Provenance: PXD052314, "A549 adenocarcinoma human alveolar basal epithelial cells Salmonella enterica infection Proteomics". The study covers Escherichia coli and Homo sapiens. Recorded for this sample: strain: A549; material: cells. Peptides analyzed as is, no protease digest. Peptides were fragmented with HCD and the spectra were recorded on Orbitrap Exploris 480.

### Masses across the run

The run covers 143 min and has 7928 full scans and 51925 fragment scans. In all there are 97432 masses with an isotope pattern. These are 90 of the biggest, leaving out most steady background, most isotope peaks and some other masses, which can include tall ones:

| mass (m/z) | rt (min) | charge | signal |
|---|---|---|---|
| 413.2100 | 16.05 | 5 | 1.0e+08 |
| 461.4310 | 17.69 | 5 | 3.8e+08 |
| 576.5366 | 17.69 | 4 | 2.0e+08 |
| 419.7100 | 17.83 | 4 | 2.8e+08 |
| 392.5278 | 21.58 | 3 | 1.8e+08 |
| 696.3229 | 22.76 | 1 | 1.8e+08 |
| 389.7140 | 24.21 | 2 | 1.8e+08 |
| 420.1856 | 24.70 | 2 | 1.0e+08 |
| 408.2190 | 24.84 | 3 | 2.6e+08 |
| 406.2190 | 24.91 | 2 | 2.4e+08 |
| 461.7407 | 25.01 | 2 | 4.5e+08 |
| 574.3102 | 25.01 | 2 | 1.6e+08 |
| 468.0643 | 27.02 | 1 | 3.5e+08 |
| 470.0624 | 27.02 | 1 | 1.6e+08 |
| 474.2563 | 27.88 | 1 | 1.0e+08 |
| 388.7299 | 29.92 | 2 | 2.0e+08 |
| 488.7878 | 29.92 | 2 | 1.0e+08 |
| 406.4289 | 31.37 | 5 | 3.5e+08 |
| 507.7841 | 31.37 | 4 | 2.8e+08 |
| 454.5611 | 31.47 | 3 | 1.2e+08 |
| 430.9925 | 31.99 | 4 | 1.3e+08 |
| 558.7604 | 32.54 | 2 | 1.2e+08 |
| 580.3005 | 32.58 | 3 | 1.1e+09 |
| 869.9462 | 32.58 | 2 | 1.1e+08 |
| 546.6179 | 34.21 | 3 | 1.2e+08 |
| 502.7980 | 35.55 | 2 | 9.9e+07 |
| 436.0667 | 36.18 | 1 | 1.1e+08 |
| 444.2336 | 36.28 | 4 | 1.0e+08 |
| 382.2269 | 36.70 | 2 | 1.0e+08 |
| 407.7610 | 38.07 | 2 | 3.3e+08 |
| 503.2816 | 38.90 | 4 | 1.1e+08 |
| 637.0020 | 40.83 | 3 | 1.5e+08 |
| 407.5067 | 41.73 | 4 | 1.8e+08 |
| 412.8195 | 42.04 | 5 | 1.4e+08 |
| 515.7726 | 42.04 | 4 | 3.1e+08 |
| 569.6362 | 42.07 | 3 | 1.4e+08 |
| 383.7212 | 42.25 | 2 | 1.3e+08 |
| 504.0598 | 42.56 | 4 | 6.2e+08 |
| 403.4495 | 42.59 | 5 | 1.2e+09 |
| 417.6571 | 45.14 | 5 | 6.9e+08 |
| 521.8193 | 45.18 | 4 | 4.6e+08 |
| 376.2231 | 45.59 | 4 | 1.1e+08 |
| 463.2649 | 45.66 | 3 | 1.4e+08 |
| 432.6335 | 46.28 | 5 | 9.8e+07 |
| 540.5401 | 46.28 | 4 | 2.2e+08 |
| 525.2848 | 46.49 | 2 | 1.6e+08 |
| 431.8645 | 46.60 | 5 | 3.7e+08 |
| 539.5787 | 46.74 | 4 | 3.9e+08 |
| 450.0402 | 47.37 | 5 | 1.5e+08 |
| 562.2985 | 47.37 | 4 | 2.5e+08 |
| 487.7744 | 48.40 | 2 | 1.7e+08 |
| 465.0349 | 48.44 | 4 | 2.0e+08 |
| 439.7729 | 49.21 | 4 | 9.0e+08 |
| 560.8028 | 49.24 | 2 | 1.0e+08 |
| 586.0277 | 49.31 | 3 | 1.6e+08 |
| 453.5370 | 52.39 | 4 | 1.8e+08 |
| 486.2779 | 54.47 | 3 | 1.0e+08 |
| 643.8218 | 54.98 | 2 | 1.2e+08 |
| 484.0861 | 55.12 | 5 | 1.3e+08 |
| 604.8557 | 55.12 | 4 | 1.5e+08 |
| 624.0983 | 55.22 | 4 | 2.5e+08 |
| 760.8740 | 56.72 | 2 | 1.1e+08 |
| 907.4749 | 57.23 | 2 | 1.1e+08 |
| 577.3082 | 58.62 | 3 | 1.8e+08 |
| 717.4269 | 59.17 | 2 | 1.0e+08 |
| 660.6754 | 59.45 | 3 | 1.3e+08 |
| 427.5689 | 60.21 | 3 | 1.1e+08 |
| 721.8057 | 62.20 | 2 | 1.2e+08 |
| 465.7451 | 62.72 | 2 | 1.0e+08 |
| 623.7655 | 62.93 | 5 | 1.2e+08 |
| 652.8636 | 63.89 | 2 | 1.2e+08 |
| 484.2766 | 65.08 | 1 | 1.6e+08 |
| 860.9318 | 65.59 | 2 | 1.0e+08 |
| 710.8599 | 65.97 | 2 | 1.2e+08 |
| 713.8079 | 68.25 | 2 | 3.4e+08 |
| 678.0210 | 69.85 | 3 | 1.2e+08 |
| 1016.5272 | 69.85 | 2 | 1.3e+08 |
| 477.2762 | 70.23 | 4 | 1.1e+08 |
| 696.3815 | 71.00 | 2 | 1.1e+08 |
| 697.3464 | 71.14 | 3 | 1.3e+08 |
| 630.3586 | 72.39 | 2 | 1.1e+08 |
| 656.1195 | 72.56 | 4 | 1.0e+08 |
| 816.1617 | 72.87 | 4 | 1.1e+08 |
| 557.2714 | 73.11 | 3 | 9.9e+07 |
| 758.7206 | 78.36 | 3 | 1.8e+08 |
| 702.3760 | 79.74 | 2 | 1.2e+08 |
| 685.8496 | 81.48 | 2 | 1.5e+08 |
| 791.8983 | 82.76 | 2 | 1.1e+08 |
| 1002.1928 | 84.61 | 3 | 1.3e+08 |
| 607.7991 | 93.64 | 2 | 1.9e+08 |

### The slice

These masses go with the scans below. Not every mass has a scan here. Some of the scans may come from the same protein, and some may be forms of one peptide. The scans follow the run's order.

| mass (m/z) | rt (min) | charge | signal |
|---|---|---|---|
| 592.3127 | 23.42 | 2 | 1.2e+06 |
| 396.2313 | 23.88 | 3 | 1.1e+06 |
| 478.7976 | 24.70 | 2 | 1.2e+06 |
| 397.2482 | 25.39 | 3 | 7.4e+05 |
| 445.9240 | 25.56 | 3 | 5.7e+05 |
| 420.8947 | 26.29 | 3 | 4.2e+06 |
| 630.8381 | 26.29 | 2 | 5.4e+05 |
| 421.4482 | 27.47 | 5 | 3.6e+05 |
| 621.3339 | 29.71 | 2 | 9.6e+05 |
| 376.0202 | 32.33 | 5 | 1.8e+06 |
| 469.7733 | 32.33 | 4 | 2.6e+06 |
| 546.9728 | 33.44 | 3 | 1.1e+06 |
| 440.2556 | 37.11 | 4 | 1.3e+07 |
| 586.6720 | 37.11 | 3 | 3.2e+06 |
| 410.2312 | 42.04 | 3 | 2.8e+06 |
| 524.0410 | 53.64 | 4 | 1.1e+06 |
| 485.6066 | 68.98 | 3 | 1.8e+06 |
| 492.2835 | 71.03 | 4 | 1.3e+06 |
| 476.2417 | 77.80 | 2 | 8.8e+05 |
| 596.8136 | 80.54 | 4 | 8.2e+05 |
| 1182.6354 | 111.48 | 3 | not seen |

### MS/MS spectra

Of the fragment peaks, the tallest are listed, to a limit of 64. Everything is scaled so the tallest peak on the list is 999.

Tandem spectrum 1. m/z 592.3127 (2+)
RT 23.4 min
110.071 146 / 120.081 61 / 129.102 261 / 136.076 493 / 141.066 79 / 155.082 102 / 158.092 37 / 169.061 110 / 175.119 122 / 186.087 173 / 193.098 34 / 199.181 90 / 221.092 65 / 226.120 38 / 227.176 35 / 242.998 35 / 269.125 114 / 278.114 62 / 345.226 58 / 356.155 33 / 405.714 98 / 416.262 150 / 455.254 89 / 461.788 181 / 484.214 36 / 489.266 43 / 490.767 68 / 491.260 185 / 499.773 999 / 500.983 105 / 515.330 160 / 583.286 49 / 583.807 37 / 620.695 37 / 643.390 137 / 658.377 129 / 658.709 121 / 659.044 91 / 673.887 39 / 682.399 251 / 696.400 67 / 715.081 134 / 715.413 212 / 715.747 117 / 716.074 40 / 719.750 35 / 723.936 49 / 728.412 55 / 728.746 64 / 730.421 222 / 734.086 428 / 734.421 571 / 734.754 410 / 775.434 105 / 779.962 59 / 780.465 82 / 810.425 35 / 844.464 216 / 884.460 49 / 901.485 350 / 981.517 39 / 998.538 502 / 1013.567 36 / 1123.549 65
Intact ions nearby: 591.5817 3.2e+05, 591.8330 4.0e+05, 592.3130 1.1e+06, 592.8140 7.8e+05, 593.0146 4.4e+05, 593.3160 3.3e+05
Peak identities: 345.226 (y(3) +RVA), 416.262 (y(4) +A), 515.330 (y(5) +V), 643.390 (y(6) +Q), 730.421 (y(7) +S), 844.464 (y(8) +N), 901.485 (y(9) +G), 998.538 (y(10) +P), 499.773 (y(10)^2), 186.087 (b(2) +AN), 884.460 (y(9)-17), 981.517 (y(10)-17), 490.767 (y(10)-18^2), 491.260 (y(10)-17^2), 169.061 (b(2)-17), 158.092 (a(2)), 269.125 (NPG internal), 356.155 (PGNS internal), 484.214 (PGNSQ internal), 583.286 (PGNSQV internal)
Plausible peptides:
1. ANPGNSQVARVA	99%
From: Importin subunit beta-1 (KPNB1, Q14974)

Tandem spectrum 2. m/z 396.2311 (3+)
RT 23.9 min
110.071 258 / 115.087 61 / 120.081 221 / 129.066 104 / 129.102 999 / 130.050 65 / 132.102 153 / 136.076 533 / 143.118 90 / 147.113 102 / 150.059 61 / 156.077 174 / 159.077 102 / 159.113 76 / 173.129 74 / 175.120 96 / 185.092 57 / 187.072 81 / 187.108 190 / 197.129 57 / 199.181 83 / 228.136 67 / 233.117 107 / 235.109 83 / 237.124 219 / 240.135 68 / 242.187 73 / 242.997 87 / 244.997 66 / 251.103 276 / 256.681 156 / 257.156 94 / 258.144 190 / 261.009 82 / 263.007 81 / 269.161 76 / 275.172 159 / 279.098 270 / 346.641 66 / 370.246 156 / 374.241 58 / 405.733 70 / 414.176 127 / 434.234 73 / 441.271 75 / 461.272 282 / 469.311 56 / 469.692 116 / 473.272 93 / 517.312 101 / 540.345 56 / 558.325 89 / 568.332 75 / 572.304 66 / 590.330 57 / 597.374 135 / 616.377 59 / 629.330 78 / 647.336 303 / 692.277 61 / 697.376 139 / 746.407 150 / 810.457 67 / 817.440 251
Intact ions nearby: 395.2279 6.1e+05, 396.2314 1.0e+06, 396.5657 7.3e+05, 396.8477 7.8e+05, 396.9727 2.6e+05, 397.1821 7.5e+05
Peak identities: 147.113 (y(1) +K), 275.172 (y(2) +Q), 374.241 (y(3) +V), 461.272 (y(4) +S), 647.336 (y(6) +GE), 746.407 (y(7) +V), 817.440 (y(8) +A), 473.272 (y(9)^2 +K), 558.325 (y(11)^2 +GL), 129.066 (b(2) +AG), 370.246 (b(4) +LK), 540.345 (b(6) +AV), 597.374 (b(7) +G), 129.102 (y(1)-18), 258.144 (y(2)-17), 572.304 (y(5)-18), 629.330 (y(6)-18), 228.136 (AVG internal)
Plausible peptides:
1. AGLKAVGESVQK	99%
From: UDP-glucose 4-epimerase (GALE, Q14376)

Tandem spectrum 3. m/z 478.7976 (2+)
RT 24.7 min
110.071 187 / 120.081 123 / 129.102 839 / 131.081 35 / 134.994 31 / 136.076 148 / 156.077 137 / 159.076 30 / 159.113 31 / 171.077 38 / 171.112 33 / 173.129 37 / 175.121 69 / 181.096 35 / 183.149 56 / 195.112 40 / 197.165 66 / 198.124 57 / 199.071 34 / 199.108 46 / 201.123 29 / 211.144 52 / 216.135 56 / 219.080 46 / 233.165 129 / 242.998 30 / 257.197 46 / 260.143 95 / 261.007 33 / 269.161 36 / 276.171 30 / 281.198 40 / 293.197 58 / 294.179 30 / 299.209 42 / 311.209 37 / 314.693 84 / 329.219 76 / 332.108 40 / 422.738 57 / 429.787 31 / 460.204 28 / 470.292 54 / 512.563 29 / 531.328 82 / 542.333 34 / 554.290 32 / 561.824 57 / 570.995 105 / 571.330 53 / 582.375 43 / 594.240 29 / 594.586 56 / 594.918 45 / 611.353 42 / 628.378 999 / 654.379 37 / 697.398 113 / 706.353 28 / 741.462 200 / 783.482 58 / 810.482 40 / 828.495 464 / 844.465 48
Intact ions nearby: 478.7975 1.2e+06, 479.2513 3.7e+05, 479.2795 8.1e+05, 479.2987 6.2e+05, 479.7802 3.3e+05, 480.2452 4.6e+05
Peak identities: 175.121 (y(1) +R), 531.328 (y(5)), 628.378 (y(6) +P), 314.693 (y(6)^2), 741.462 (y(7) +L), 828.495 (y(8) +S), 216.135 (b(2) +KS), 329.219 (b(3) +L), 611.353 (y(6)-17), 810.482 (y(8)-18), 198.124 (b(2)-18), 199.108 (b(2)-17), 311.209 (b(3)-18), 173.129 (SL-28 internal), 183.149 (LP-28 internal), 201.123 (SL internal), 211.144 (LP internal)
Plausible peptides:
1. KSLPGVVTR	99%
From: Isocitrate dehydrogenase [NAD] subunit gamma, mitochondrial (IDH3G, P51553)

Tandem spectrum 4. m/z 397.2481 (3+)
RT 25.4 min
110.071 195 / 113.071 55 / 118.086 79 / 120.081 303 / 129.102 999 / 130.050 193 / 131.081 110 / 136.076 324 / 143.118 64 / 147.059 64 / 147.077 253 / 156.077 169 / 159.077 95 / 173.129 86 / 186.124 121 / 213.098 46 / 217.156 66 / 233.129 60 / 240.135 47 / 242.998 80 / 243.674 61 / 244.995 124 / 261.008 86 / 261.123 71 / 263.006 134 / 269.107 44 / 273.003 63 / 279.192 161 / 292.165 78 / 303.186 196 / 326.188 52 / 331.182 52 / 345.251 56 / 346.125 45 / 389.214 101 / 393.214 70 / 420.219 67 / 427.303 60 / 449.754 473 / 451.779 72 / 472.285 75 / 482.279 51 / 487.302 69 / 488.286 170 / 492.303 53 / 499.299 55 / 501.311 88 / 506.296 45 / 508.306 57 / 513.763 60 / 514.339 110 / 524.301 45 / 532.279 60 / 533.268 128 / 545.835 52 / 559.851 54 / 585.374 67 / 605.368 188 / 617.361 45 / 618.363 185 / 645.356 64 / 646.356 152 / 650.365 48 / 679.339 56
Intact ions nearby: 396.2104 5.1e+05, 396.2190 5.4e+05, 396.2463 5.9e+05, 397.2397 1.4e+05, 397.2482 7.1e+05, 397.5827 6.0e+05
Peak identities: 118.086 (y(1) +V), 217.156 (y(2) +V), 345.251 (y(3) +K), 173.129 (y(3)^2), 605.368 (y(5) +PY), 303.186 (y(5)^2), 559.851 (y(10)^2), 159.077 (b(2) +AS), 472.285 (b(5) +GKK), 585.374 (b(6) +I), 487.302 (b(9)^2 +PYK), 326.188 (b(4)-18), 131.081 (a(2)), 427.303 (GKKI internal), 488.286 (PYKV internal), 136.076 (imm Y)
Plausible peptides:
1. ASGKKIPYKVV	99%
From: UDP-glucose 4-epimerase (GALE, Q14376)

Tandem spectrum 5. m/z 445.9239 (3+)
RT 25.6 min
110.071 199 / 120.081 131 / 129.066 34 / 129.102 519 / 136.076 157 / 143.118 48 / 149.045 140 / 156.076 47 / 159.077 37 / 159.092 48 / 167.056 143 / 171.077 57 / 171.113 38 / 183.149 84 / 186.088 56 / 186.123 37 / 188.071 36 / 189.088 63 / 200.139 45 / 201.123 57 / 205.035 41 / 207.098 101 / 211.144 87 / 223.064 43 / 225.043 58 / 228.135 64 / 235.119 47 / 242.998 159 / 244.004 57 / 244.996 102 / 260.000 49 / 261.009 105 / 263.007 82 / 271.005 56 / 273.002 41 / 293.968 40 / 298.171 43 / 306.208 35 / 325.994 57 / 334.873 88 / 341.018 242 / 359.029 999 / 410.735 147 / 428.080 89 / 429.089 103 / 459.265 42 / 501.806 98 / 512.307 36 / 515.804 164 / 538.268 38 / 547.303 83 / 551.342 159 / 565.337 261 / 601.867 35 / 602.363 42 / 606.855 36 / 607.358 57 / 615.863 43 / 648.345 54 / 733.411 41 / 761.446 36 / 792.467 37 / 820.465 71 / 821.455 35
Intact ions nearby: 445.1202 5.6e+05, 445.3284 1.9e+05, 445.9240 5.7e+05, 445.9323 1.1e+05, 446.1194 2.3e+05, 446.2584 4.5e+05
Peak identities: 207.098 (y(2) +TS), 201.123 (b(3)^2 +RLM), 820.465 (b(7)), 410.735 (b(7)^2), 459.265 (b(8)^2 +P), 515.804 (b(9)^2 +L), 565.337 (b(10)^2 +V), 615.863 (b(11)^2 +T), 189.088 (y(2)-18), 606.855 (b(11)-18^2), 607.358 (b(11)-17^2), 792.467 (a(7)), 110.071 (imm H)
Plausible peptides:
1. RLMGKPHPLVTS	95%
From: Cytoplasmic aconitate hydratase (ACO1, P21399)

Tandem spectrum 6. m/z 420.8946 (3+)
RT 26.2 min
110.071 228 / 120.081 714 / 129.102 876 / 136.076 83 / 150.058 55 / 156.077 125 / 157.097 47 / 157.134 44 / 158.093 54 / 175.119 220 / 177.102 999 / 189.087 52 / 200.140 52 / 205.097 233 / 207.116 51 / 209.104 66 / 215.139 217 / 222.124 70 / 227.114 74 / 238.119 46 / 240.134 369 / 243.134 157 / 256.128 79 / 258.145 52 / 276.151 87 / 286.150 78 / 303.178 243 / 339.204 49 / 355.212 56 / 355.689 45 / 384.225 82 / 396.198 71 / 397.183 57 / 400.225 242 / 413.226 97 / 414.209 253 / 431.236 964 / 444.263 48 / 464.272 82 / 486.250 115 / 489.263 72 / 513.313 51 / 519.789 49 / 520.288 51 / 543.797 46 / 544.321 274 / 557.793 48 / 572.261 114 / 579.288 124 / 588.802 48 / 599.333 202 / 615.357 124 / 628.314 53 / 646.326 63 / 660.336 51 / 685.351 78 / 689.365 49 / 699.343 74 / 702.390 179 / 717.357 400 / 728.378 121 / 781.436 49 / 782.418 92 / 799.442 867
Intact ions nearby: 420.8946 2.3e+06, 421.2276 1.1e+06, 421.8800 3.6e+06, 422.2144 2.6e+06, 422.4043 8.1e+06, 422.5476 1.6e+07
Peak identities: 175.119 (y(1) +R), 303.178 (y(2) +Q), 431.236 (y(3) +Q), 544.321 (y(4) +I), 615.357 (y(5) +A), 702.390 (y(6) +S), 799.442 (y(7) +P), 400.225 (y(7)^2), 464.272 (y(8)^2 +K), 205.097 (b(2) +GF), 646.326 (b(6)), 717.357 (b(7) +A), 158.093 (y(1)-17), 286.150 (y(2)-17), 413.226 (y(3)-18), 414.209 (y(3)-17), 781.436 (y(7)-18), 782.418 (y(7)-17), 519.789 (y(9)-18^2), 628.314 (b(6)-18), 699.343 (b(7)-18), 177.102 (a(2)), 689.365 (a(7)), 238.119 (PSA-18 internal), 240.134 (EK-18 internal), 256.128 (PSA internal), 258.145 (EK internal), 384.225 (KPSA internal), 120.081 (imm F), 520.288 (y(9)-18^2 M+1)
Plausible peptides:
1. GFEKPSAIQQR	90%
From: Eukaryotic initiation factor 4A-I (EIF4A1, P60842) (or a close relative)

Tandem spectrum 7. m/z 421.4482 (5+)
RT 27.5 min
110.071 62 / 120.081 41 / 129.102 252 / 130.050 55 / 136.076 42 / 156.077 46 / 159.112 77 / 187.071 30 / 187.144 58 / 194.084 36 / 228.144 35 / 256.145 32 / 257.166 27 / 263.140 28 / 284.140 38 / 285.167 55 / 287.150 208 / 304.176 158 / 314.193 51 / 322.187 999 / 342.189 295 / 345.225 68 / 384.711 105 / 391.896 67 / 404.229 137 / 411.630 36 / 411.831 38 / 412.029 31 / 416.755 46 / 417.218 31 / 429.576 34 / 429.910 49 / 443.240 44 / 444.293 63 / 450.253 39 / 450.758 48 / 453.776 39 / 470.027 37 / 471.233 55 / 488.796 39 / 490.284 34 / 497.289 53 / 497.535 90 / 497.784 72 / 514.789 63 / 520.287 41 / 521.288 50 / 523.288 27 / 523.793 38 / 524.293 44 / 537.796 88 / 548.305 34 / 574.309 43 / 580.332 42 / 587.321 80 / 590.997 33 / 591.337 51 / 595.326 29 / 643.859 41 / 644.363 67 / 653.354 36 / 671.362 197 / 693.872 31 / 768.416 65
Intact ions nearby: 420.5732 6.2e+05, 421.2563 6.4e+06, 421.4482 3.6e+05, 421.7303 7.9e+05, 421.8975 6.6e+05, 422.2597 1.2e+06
Peak identities: 345.225 (y(3) +VAR), 444.293 (y(4) +V), 416.755 (y(7)^2 +PYK), 228.144 (y(2)-18), 136.076 (imm Y)
Plausible peptides:
1. VQAMEKASGKKIPYKVVAR	35%
From: UDP-glucose 4-epimerase (GALE, Q14376), if the peptide is right

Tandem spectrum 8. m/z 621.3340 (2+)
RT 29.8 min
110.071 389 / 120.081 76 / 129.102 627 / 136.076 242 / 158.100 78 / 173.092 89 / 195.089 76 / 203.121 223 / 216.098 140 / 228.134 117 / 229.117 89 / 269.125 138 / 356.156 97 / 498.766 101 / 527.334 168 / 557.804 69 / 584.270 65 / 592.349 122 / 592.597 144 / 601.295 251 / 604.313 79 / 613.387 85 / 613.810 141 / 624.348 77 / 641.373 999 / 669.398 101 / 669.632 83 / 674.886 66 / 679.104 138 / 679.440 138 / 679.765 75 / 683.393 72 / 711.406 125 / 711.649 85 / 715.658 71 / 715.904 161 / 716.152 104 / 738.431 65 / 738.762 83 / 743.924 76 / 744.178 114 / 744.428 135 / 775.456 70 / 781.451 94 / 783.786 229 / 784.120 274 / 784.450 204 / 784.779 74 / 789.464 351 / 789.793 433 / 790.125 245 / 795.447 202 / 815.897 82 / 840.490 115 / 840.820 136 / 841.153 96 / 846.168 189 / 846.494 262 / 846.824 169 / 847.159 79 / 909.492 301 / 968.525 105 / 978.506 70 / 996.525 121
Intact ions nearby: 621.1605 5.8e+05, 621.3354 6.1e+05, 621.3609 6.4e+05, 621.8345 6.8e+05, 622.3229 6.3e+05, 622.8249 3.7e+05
Peak identities: 601.295 (y(6)), 527.334 (b(5)), 641.373 (b(6) +N), 738.431 (b(7) +P), 795.447 (b(8) +G), 909.492 (b(9) +N), 996.525 (b(10) +S), 498.766 (b(10)^2), 228.134 (y(2)-18), 229.117 (y(2)-17), 584.270 (y(6)-17), 624.348 (b(6)-17), 978.506 (b(10)-18), 968.525 (a(10)), 269.125 (NPG internal), 356.156 (PGNS internal)
Plausible peptides:
1. SRVLANPGNSQV	99%
From: Importin subunit beta-1 (KPNB1, Q14974)

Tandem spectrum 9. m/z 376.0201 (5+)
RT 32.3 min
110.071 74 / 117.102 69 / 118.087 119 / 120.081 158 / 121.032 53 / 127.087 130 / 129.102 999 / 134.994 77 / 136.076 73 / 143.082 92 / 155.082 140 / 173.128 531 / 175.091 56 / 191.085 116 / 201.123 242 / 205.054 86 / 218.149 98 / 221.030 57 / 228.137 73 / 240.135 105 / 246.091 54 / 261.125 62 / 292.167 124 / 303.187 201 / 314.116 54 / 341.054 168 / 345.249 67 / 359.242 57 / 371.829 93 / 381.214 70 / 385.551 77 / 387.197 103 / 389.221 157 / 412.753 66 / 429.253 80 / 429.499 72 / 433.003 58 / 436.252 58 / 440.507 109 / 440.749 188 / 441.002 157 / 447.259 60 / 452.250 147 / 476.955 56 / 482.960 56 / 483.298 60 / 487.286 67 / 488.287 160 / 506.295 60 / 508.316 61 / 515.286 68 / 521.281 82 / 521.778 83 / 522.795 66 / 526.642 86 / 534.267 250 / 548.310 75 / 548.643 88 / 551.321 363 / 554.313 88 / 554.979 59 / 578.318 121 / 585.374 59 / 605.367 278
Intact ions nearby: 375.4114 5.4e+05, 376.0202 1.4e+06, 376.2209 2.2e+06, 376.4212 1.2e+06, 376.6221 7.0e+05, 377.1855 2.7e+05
Relative to scan 4, this peptide measures about 686.34 Da heavier. Recurring here: scan 4's y(1), y(3), y(3)^2, y(5) and y(5)^2.
Peak identities: 118.087 (y(1) +V), 345.249 (y(3) +KV), 173.128 (y(3)^2), 508.316 (y(4) +Y), 605.367 (y(5) +P), 303.187 (y(5)^2), 482.960 (y(13)^3), 526.642 (y(14)^3 +M), 228.137 (b(2) +VQ), 136.076 (imm Y), 483.298 (y(13)^3 M+1)
Plausible peptides:
1. VQAMEKASGKKIPYKVV	90%
From: UDP-glucose 4-epimerase (GALE, Q14376)

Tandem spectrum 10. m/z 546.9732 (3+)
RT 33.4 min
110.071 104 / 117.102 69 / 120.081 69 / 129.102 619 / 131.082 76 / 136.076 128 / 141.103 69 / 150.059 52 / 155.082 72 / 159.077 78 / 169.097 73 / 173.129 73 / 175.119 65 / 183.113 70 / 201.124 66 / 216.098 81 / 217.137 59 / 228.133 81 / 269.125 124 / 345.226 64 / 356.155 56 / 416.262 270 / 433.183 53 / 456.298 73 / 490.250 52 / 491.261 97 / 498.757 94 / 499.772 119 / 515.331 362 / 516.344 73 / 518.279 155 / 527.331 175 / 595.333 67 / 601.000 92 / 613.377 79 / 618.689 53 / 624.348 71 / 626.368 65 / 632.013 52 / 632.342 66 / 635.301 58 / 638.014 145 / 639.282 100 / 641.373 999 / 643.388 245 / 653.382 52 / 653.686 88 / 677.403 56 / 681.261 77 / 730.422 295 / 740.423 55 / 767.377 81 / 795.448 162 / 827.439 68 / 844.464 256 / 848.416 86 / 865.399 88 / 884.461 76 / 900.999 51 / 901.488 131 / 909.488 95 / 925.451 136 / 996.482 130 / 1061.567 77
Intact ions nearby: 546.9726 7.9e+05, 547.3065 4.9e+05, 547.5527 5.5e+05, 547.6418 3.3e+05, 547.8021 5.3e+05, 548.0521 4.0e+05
Relative to scan 8, the neutral mass is about 397.24 Da heavier. Recurring here: scan 8's b(5), b(6), b(8) and b(9).
Peak identities: 345.226 (y(3) +RVA), 416.262 (y(4) +A), 515.331 (y(5) +V), 643.388 (y(6) +Q), 730.422 (y(7) +S), 844.464 (y(8) +N), 901.488 (y(9) +G), 499.772 (y(10)^2 +P), 456.298 (b(4)), 527.331 (b(5) +A), 641.373 (b(6) +N), 795.448 (b(8) +PG), 909.488 (b(9) +N), 626.368 (y(6)-17), 827.439 (y(8)-17), 884.461 (y(9)-17), 491.261 (y(10)-17^2), 624.348 (b(6)-17), 490.250 (b(10)-17^2), 613.377 (a(6)), 155.082 (PG internal), 216.098 (SQ internal), 228.133 (QV internal), 269.125 (NPG internal), 356.155 (PGNS internal)
Plausible peptides:
1. SRVLANPGNSQVARVA	99%
From: Importin subunit beta-1 (KPNB1, Q14974)

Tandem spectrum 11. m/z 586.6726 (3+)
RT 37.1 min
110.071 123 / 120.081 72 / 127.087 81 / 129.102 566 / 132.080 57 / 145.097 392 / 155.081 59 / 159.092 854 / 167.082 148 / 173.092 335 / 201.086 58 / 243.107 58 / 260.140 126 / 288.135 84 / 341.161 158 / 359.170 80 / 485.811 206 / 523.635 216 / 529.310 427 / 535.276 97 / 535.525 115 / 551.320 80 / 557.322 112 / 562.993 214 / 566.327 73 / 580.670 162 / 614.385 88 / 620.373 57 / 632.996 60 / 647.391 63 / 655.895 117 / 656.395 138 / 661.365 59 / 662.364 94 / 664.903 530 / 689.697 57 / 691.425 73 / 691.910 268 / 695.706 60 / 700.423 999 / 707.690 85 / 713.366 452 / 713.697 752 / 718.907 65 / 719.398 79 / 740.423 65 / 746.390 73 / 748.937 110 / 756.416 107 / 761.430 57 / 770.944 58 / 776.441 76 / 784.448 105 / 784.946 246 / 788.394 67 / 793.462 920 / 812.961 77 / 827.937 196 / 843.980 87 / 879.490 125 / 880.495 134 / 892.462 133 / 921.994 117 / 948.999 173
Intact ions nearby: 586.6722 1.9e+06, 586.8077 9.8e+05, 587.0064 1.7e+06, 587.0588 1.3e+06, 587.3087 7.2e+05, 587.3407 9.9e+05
Peak identities: 485.811 (y(8)^2), 614.385 (y(10)^2 +KE), 664.903 (y(11)^2 +T), 700.423 (y(12)^2 +A), 793.462 (y(13)^2 +W), 529.310 (y(13)^3), 843.980 (y(14)^2 +T), 562.993 (y(14)^3), 173.092 (b(2) +AT), 359.170 (b(3) +W), 788.394 (b(7)), 770.944 (b(13)^2), 201.086 (y(2)-17), 655.895 (y(11)-18^2), 656.395 (y(11)-17^2), 691.910 (y(12)-17^2), 784.946 (y(13)-17^2), 155.081 (b(2)-18), 341.161 (b(3)-18), 145.097 (a(2)), 580.670 (prec-18^3), 243.107 (NQ internal), 260.140 (TW-28 internal), 288.135 (TW internal), 159.092 (imm W)
Plausible peptides:
1. ATWATKELRKLKNQA	99%
From: Importin subunit beta-1 (KPNB1, Q14974)

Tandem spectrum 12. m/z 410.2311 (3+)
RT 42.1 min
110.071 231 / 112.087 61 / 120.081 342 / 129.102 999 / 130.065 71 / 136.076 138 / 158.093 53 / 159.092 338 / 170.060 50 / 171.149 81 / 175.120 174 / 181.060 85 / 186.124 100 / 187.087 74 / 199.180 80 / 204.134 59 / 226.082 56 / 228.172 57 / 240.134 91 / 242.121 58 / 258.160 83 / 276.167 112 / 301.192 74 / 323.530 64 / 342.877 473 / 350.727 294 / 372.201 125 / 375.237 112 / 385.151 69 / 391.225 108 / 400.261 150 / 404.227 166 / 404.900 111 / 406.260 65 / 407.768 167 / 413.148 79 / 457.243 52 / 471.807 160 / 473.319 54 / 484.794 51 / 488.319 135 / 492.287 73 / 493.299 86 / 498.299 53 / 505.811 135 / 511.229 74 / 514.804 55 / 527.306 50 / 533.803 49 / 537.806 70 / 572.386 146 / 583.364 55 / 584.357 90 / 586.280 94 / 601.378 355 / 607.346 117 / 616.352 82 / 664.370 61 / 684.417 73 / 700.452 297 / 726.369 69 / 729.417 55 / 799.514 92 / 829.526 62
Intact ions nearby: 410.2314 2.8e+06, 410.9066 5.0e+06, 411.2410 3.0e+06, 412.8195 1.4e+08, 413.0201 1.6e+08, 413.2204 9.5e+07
Peak identities: 204.134 (y(2) +GK), 473.319 (y(4) +RI), 601.378 (y(5) +Q), 301.192 (y(5)^2), 700.452 (y(6) +V), 350.727 (y(6)^2), 799.514 (y(7) +V), 400.261 (y(7)^2), 493.299 (y(8)^2 +W), 129.102 (y(1)-18), 186.124 (y(2)-18), 584.357 (y(5)-17), 226.082 (b(2)-18), 413.148 (b(3)-17), 511.229 (b(4)-18), 404.227 (prec-18^3), 112.087 (imm R-17), 159.092 (imm W)
Plausible peptides:
1. QDWVVQRIGK	99%
From: RING-box protein 2 (RNF7, Q9UBF6)

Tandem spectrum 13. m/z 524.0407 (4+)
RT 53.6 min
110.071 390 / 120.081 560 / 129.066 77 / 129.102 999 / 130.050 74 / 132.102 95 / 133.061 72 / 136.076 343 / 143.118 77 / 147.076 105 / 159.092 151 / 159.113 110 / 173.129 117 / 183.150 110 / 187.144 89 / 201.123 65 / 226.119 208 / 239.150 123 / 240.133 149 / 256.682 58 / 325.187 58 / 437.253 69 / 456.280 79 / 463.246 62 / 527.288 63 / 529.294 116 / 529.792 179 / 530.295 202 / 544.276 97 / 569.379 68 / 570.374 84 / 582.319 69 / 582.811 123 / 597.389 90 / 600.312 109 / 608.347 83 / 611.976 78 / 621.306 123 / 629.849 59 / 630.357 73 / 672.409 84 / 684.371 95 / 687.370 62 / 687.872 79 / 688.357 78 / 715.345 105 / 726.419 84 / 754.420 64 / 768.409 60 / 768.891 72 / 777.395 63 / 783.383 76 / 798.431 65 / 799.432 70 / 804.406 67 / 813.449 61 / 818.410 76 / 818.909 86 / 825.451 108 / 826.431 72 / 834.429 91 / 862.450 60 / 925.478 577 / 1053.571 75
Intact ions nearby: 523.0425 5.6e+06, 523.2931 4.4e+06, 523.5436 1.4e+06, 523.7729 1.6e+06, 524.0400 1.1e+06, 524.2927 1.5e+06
Peak identities: 437.253 (y(3) +YRV), 600.312 (y(4) +Y), 715.345 (y(5) +D), 925.478 (y(7) +PL), 463.246 (y(7)^2), 1053.571 (y(8) +K), 527.288 (y(8)^2), 684.371 (y(11)^2 +SVQ), 777.395 (y(13)^2 +GE), 862.450 (y(15)^2 +AV), 129.066 (b(2) +AG), 726.419 (b(8)), 813.449 (b(9) +S), 582.319 (y(9)-18^2), 582.811 (y(9)-17^2), 768.409 (y(13)-18^2), 768.891 (y(13)-17^2), 818.410 (y(14)-17^2), 136.076 (imm Y), 818.909 (y(14)-17^2 M+1)
Plausible peptides:
1. AGLKAVGESVQKPLDYYRV	99%
From: UDP-glucose 4-epimerase (GALE, Q14376)

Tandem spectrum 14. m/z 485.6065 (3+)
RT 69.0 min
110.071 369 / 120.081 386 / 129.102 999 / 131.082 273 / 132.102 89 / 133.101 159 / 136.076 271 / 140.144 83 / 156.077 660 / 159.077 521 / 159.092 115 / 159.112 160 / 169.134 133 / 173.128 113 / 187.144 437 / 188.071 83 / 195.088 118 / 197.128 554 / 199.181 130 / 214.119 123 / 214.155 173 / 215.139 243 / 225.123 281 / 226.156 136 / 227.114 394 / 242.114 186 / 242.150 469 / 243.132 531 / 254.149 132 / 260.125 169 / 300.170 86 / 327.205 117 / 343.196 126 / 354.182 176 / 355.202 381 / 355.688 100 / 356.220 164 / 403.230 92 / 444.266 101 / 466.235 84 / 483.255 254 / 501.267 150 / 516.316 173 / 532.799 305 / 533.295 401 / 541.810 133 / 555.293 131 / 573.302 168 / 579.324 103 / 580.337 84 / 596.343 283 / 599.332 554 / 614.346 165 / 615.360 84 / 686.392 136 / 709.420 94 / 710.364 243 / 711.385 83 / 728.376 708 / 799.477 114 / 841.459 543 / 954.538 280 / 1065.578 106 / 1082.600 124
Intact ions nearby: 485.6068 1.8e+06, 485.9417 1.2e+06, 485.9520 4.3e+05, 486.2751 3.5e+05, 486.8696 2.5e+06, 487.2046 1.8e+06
Peak identities: 156.077 (y(1) +H), 227.114 (y(2) +A), 599.332 (y(5) +IMK), 300.170 (y(5)^2), 728.376 (y(6) +E), 841.459 (y(7) +L), 954.538 (y(8) +L), 1082.600 (y(9) +Q), 541.810 (y(9)^2), 159.077 (b(2) +TG), 260.125 (b(3) +T), 501.267 (b(5) +IQ), 614.346 (b(6) +L), 710.364 (y(6)-18), 355.688 (y(6)-18^2), 1065.578 (y(9)-17), 532.799 (y(9)-18^2), 533.295 (y(9)-17^2), 242.114 (b(3)-18), 483.255 (b(5)-18), 596.343 (b(6)-18), 709.420 (b(7)-18), 131.082 (a(2)), 187.144 (TI-28 internal), 197.128 (TI-18 internal), 214.155 (IQ-28 internal), 215.139 (TI internal), 225.123 (LE-18 internal), 242.150 (IQ internal), 243.132 (LE internal), 343.196 (TIQ internal), 356.220 (LLE internal), 444.266 (IMKA internal), 110.071 (imm H)
Plausible peptides:
1. TGTIQLLEIMKAH	99%
From: UDP-glucose 4-epimerase (GALE, Q14376)

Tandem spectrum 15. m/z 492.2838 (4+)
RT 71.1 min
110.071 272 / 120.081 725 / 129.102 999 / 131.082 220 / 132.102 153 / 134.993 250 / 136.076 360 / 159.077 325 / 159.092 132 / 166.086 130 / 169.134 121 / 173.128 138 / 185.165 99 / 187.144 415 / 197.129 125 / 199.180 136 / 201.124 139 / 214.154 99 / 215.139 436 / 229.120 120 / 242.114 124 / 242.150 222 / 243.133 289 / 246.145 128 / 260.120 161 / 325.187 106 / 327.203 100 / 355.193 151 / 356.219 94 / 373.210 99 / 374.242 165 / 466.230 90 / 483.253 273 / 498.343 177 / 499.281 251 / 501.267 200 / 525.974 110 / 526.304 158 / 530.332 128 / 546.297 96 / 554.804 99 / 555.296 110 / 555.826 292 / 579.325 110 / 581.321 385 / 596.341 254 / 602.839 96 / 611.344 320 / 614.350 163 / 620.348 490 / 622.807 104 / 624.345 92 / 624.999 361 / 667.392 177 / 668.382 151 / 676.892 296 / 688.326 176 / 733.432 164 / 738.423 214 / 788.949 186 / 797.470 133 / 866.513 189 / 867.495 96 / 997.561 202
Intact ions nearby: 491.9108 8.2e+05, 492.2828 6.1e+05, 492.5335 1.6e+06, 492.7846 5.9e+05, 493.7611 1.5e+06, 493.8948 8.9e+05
Compared with scan 14, the neutral mass is about 511.31 Da heavier. Recurring here: scan 14's b(2), b(3), b(5) and b(6). Shifted by that mass, divided by the ion's charge: that scan's y(1) to 667.392 (y(6) here), y(2) to 738.423 (y(7) here), y(5)^2 to 555.826 (y(10)^2 here), y(9)^2 to 797.470 (y(14)^2 here).
Peak identities: 132.102 (y(1) +L), 246.145 (y(2) +N), 374.242 (y(3) +K), 530.332 (y(5) +GV), 667.392 (y(6) +H), 738.423 (y(7) +A), 866.513 (y(8) +K), 997.561 (y(9) +M), 499.281 (y(9)^2), 555.826 (y(10)^2 +I), 620.348 (y(11)^2 +E), 676.892 (y(12)^2 +L), 733.432 (y(13)^2 +L), 797.470 (y(14)^2 +Q), 159.077 (b(2) +TG), 260.120 (b(3) +T), 373.210 (b(4) +I), 501.267 (b(5) +Q), 614.350 (b(6) +L), 229.120 (y(2)-17), 611.344 (y(11)-18^2), 668.382 (y(12)-17^2), 788.949 (y(14)-17^2), 242.114 (b(3)-18), 355.193 (b(4)-18), 483.253 (b(5)-18), 596.341 (b(6)-18), 131.082 (a(2)), 187.144 (TI-28 internal), 197.129 (TI-18 internal), 214.154 (IQ-28 internal), 215.139 (TI internal), 242.150 (IQ internal), 243.133 (LE internal), 356.219 (LLE internal), 110.071 (imm H)
Plausible peptides:
1. TGTIQLLEIMKAHGVKNL	99%
From: UDP-glucose 4-epimerase (GALE, Q14376)

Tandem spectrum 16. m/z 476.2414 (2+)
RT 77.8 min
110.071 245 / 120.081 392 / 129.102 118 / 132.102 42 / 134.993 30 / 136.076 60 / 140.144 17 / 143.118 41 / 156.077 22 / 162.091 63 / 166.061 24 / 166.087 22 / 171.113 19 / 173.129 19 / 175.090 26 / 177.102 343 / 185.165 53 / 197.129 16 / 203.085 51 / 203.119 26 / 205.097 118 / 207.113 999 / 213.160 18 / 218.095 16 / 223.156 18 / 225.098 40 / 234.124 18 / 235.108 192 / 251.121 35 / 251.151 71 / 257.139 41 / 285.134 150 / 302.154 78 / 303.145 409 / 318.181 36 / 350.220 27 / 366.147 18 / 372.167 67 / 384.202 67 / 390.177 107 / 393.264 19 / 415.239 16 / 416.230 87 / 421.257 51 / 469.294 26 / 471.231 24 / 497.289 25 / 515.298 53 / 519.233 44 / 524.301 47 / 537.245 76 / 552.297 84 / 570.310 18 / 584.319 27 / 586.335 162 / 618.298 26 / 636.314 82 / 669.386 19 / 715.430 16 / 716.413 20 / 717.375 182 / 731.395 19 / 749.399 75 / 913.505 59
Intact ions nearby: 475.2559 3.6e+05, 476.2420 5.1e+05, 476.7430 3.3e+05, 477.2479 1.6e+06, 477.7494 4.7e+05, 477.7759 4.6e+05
Peak identities: 166.087 (y(1) +F), 303.145 (y(2) +H), 416.230 (y(3) +I), 515.298 (y(4) +V), 586.335 (y(5) +A), 717.375 (y(6) +M), 235.108 (b(2) +SF), 366.147 (b(3) +M), 285.134 (y(2)-18), 497.289 (y(4)-18), 207.113 (a(2)), 143.118 (AV-28 internal), 171.113 (AV internal), 175.090 (MA-28 internal), 185.165 (VI-28 internal), 203.085 (MA internal), 213.160 (VI internal), 223.156 (IH-28 internal), 251.151 (IH internal), 302.154 (MAV internal), 350.220 (VIH internal), 415.239 (MAVI internal), 421.257 (AVIH internal), 110.071 (imm H), 120.081 (imm F)
Plausible peptides:
1. SFMAVIHF	99%
From: UDP-glucose 4-epimerase (GALE, Q14376)

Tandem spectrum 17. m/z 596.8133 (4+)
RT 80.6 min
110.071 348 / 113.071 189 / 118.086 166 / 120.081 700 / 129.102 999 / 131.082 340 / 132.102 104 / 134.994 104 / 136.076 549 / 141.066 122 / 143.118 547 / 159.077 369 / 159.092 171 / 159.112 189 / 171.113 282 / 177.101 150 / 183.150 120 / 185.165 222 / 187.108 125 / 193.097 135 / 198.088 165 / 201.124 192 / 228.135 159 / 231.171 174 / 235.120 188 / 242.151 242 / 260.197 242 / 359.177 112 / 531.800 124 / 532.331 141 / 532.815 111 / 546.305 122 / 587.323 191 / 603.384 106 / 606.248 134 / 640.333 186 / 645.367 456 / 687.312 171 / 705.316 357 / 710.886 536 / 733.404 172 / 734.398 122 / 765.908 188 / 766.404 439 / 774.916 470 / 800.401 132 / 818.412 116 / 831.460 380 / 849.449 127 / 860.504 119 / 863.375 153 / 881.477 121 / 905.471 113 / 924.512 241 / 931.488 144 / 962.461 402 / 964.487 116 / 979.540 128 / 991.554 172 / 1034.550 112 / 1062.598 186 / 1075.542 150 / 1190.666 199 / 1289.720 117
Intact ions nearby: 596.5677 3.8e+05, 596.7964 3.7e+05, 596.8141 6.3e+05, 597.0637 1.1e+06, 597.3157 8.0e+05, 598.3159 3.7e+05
Peak identities: 132.102 (y(1) +I), 260.197 (y(2) +K), 603.384 (y(6)), 991.554 (y(9) +MEK), 1062.598 (y(10) +A), 531.800 (y(10)^2), 1190.666 (y(11) +Q), 1289.720 (y(12) +V), 645.367 (y(12)^2), 710.886 (y(13)^2 +M), 774.916 (y(14)^2 +Q), 831.460 (y(15)^2 +L), 924.512 (y(17)^2 +SV), 1034.550 (y(19)^2 +GY), 159.077 (b(2) +GT), 964.487 (b(10)), 587.323 (y(11)-17^2), 765.908 (y(14)-18^2), 766.404 (y(14)-17^2), 141.066 (b(2)-18), 198.088 (b(3)-18), 606.248 (b(7)-18), 705.316 (b(8)-18), 818.412 (b(9)-18), 131.082 (a(2)), 159.112 (SV-28 internal), 187.108 (SV internal), 228.135 (VQ internal), 242.151 (LQ internal), 359.177 (QMV internal), 136.076 (imm Y)
Plausible peptides:
1. GTGTGYSVLQMVQAMEKASGKKI	99%
From: UDP-glucose 4-epimerase (GALE, Q14376)

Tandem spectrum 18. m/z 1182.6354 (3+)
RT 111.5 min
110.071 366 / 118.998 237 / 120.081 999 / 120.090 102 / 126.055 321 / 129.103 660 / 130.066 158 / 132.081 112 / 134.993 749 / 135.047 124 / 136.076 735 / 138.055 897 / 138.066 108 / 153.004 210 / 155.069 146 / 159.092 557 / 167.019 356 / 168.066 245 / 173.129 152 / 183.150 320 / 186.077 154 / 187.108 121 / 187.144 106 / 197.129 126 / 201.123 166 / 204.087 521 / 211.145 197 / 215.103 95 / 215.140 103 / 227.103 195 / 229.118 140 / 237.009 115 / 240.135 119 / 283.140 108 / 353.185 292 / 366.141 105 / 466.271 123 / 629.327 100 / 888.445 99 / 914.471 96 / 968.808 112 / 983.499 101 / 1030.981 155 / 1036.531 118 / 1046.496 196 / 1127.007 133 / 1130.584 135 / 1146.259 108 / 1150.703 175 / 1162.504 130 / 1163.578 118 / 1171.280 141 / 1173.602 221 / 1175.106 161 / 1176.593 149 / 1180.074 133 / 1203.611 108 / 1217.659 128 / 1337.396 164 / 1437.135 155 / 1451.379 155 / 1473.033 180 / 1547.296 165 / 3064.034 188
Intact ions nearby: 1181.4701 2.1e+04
Peak identities: none
Plausible peptides: not identified

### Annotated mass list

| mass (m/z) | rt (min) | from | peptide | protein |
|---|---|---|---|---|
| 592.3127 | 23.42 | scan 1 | ANPGNSQVARVA | KPNB1 |
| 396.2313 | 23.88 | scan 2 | AGLKAVGESVQK | GALE |
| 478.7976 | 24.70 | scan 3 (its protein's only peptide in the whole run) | KSLPGVVTR | IDH3G (rests on one peptide) |
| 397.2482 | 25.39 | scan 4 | ASGKKIPYKVV | GALE |
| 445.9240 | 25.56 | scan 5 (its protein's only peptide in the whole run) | RLMGKPHPLVTS | ACO1 (rests on one peptide) |
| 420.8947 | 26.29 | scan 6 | GFEKPSAIQQR | EIF4A1 (or a close relative) |
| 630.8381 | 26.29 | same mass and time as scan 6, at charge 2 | GFEKPSAIQQR | EIF4A1 (or a close relative) |
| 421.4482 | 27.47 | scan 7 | VQAMEKASGKKIPYKVVAR (only a guess) | GALE, if the peptide is right |
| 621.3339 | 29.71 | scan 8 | SRVLANPGNSQV | KPNB1 |
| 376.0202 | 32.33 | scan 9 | VQAMEKASGKKIPYKVV | GALE |
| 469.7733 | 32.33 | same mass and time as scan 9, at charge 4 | VQAMEKASGKKIPYKVV | GALE |
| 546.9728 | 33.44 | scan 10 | SRVLANPGNSQVARVA | KPNB1 |
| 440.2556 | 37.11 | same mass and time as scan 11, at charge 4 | ATWATKELRKLKNQA | KPNB1 |
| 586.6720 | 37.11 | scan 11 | ATWATKELRKLKNQA | KPNB1 |
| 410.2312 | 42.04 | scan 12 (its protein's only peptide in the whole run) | QDWVVQRIGK | RNF7 (rests on one peptide) |
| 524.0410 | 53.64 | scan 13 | AGLKAVGESVQKPLDYYRV | GALE |
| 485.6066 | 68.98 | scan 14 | TGTIQLLEIMKAH | GALE |
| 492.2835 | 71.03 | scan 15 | TGTIQLLEIMKAHGVKNL | GALE |
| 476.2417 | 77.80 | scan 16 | SFMAVIHF | GALE |
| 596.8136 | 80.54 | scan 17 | GTGTGYSVLQMVQAMEKASGKKI | GALE |
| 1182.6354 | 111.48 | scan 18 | unknown | - |

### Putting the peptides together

- Scans 1, 8, 10 and 11: 4 peptides of Importin subunit beta-1 (KPNB1, Q14974). These scans cover residues 41-56 and 862-876 of its 876 residues.
- Scans 2, 4, 9, 13, 14, 15, 16 and 17: 8 peptides of UDP-glucose 4-epimerase (GALE, Q14376). These scans cover residues 81-107, 110-127 and 270-297 of its 348 residues. Scan 7 may belong here too.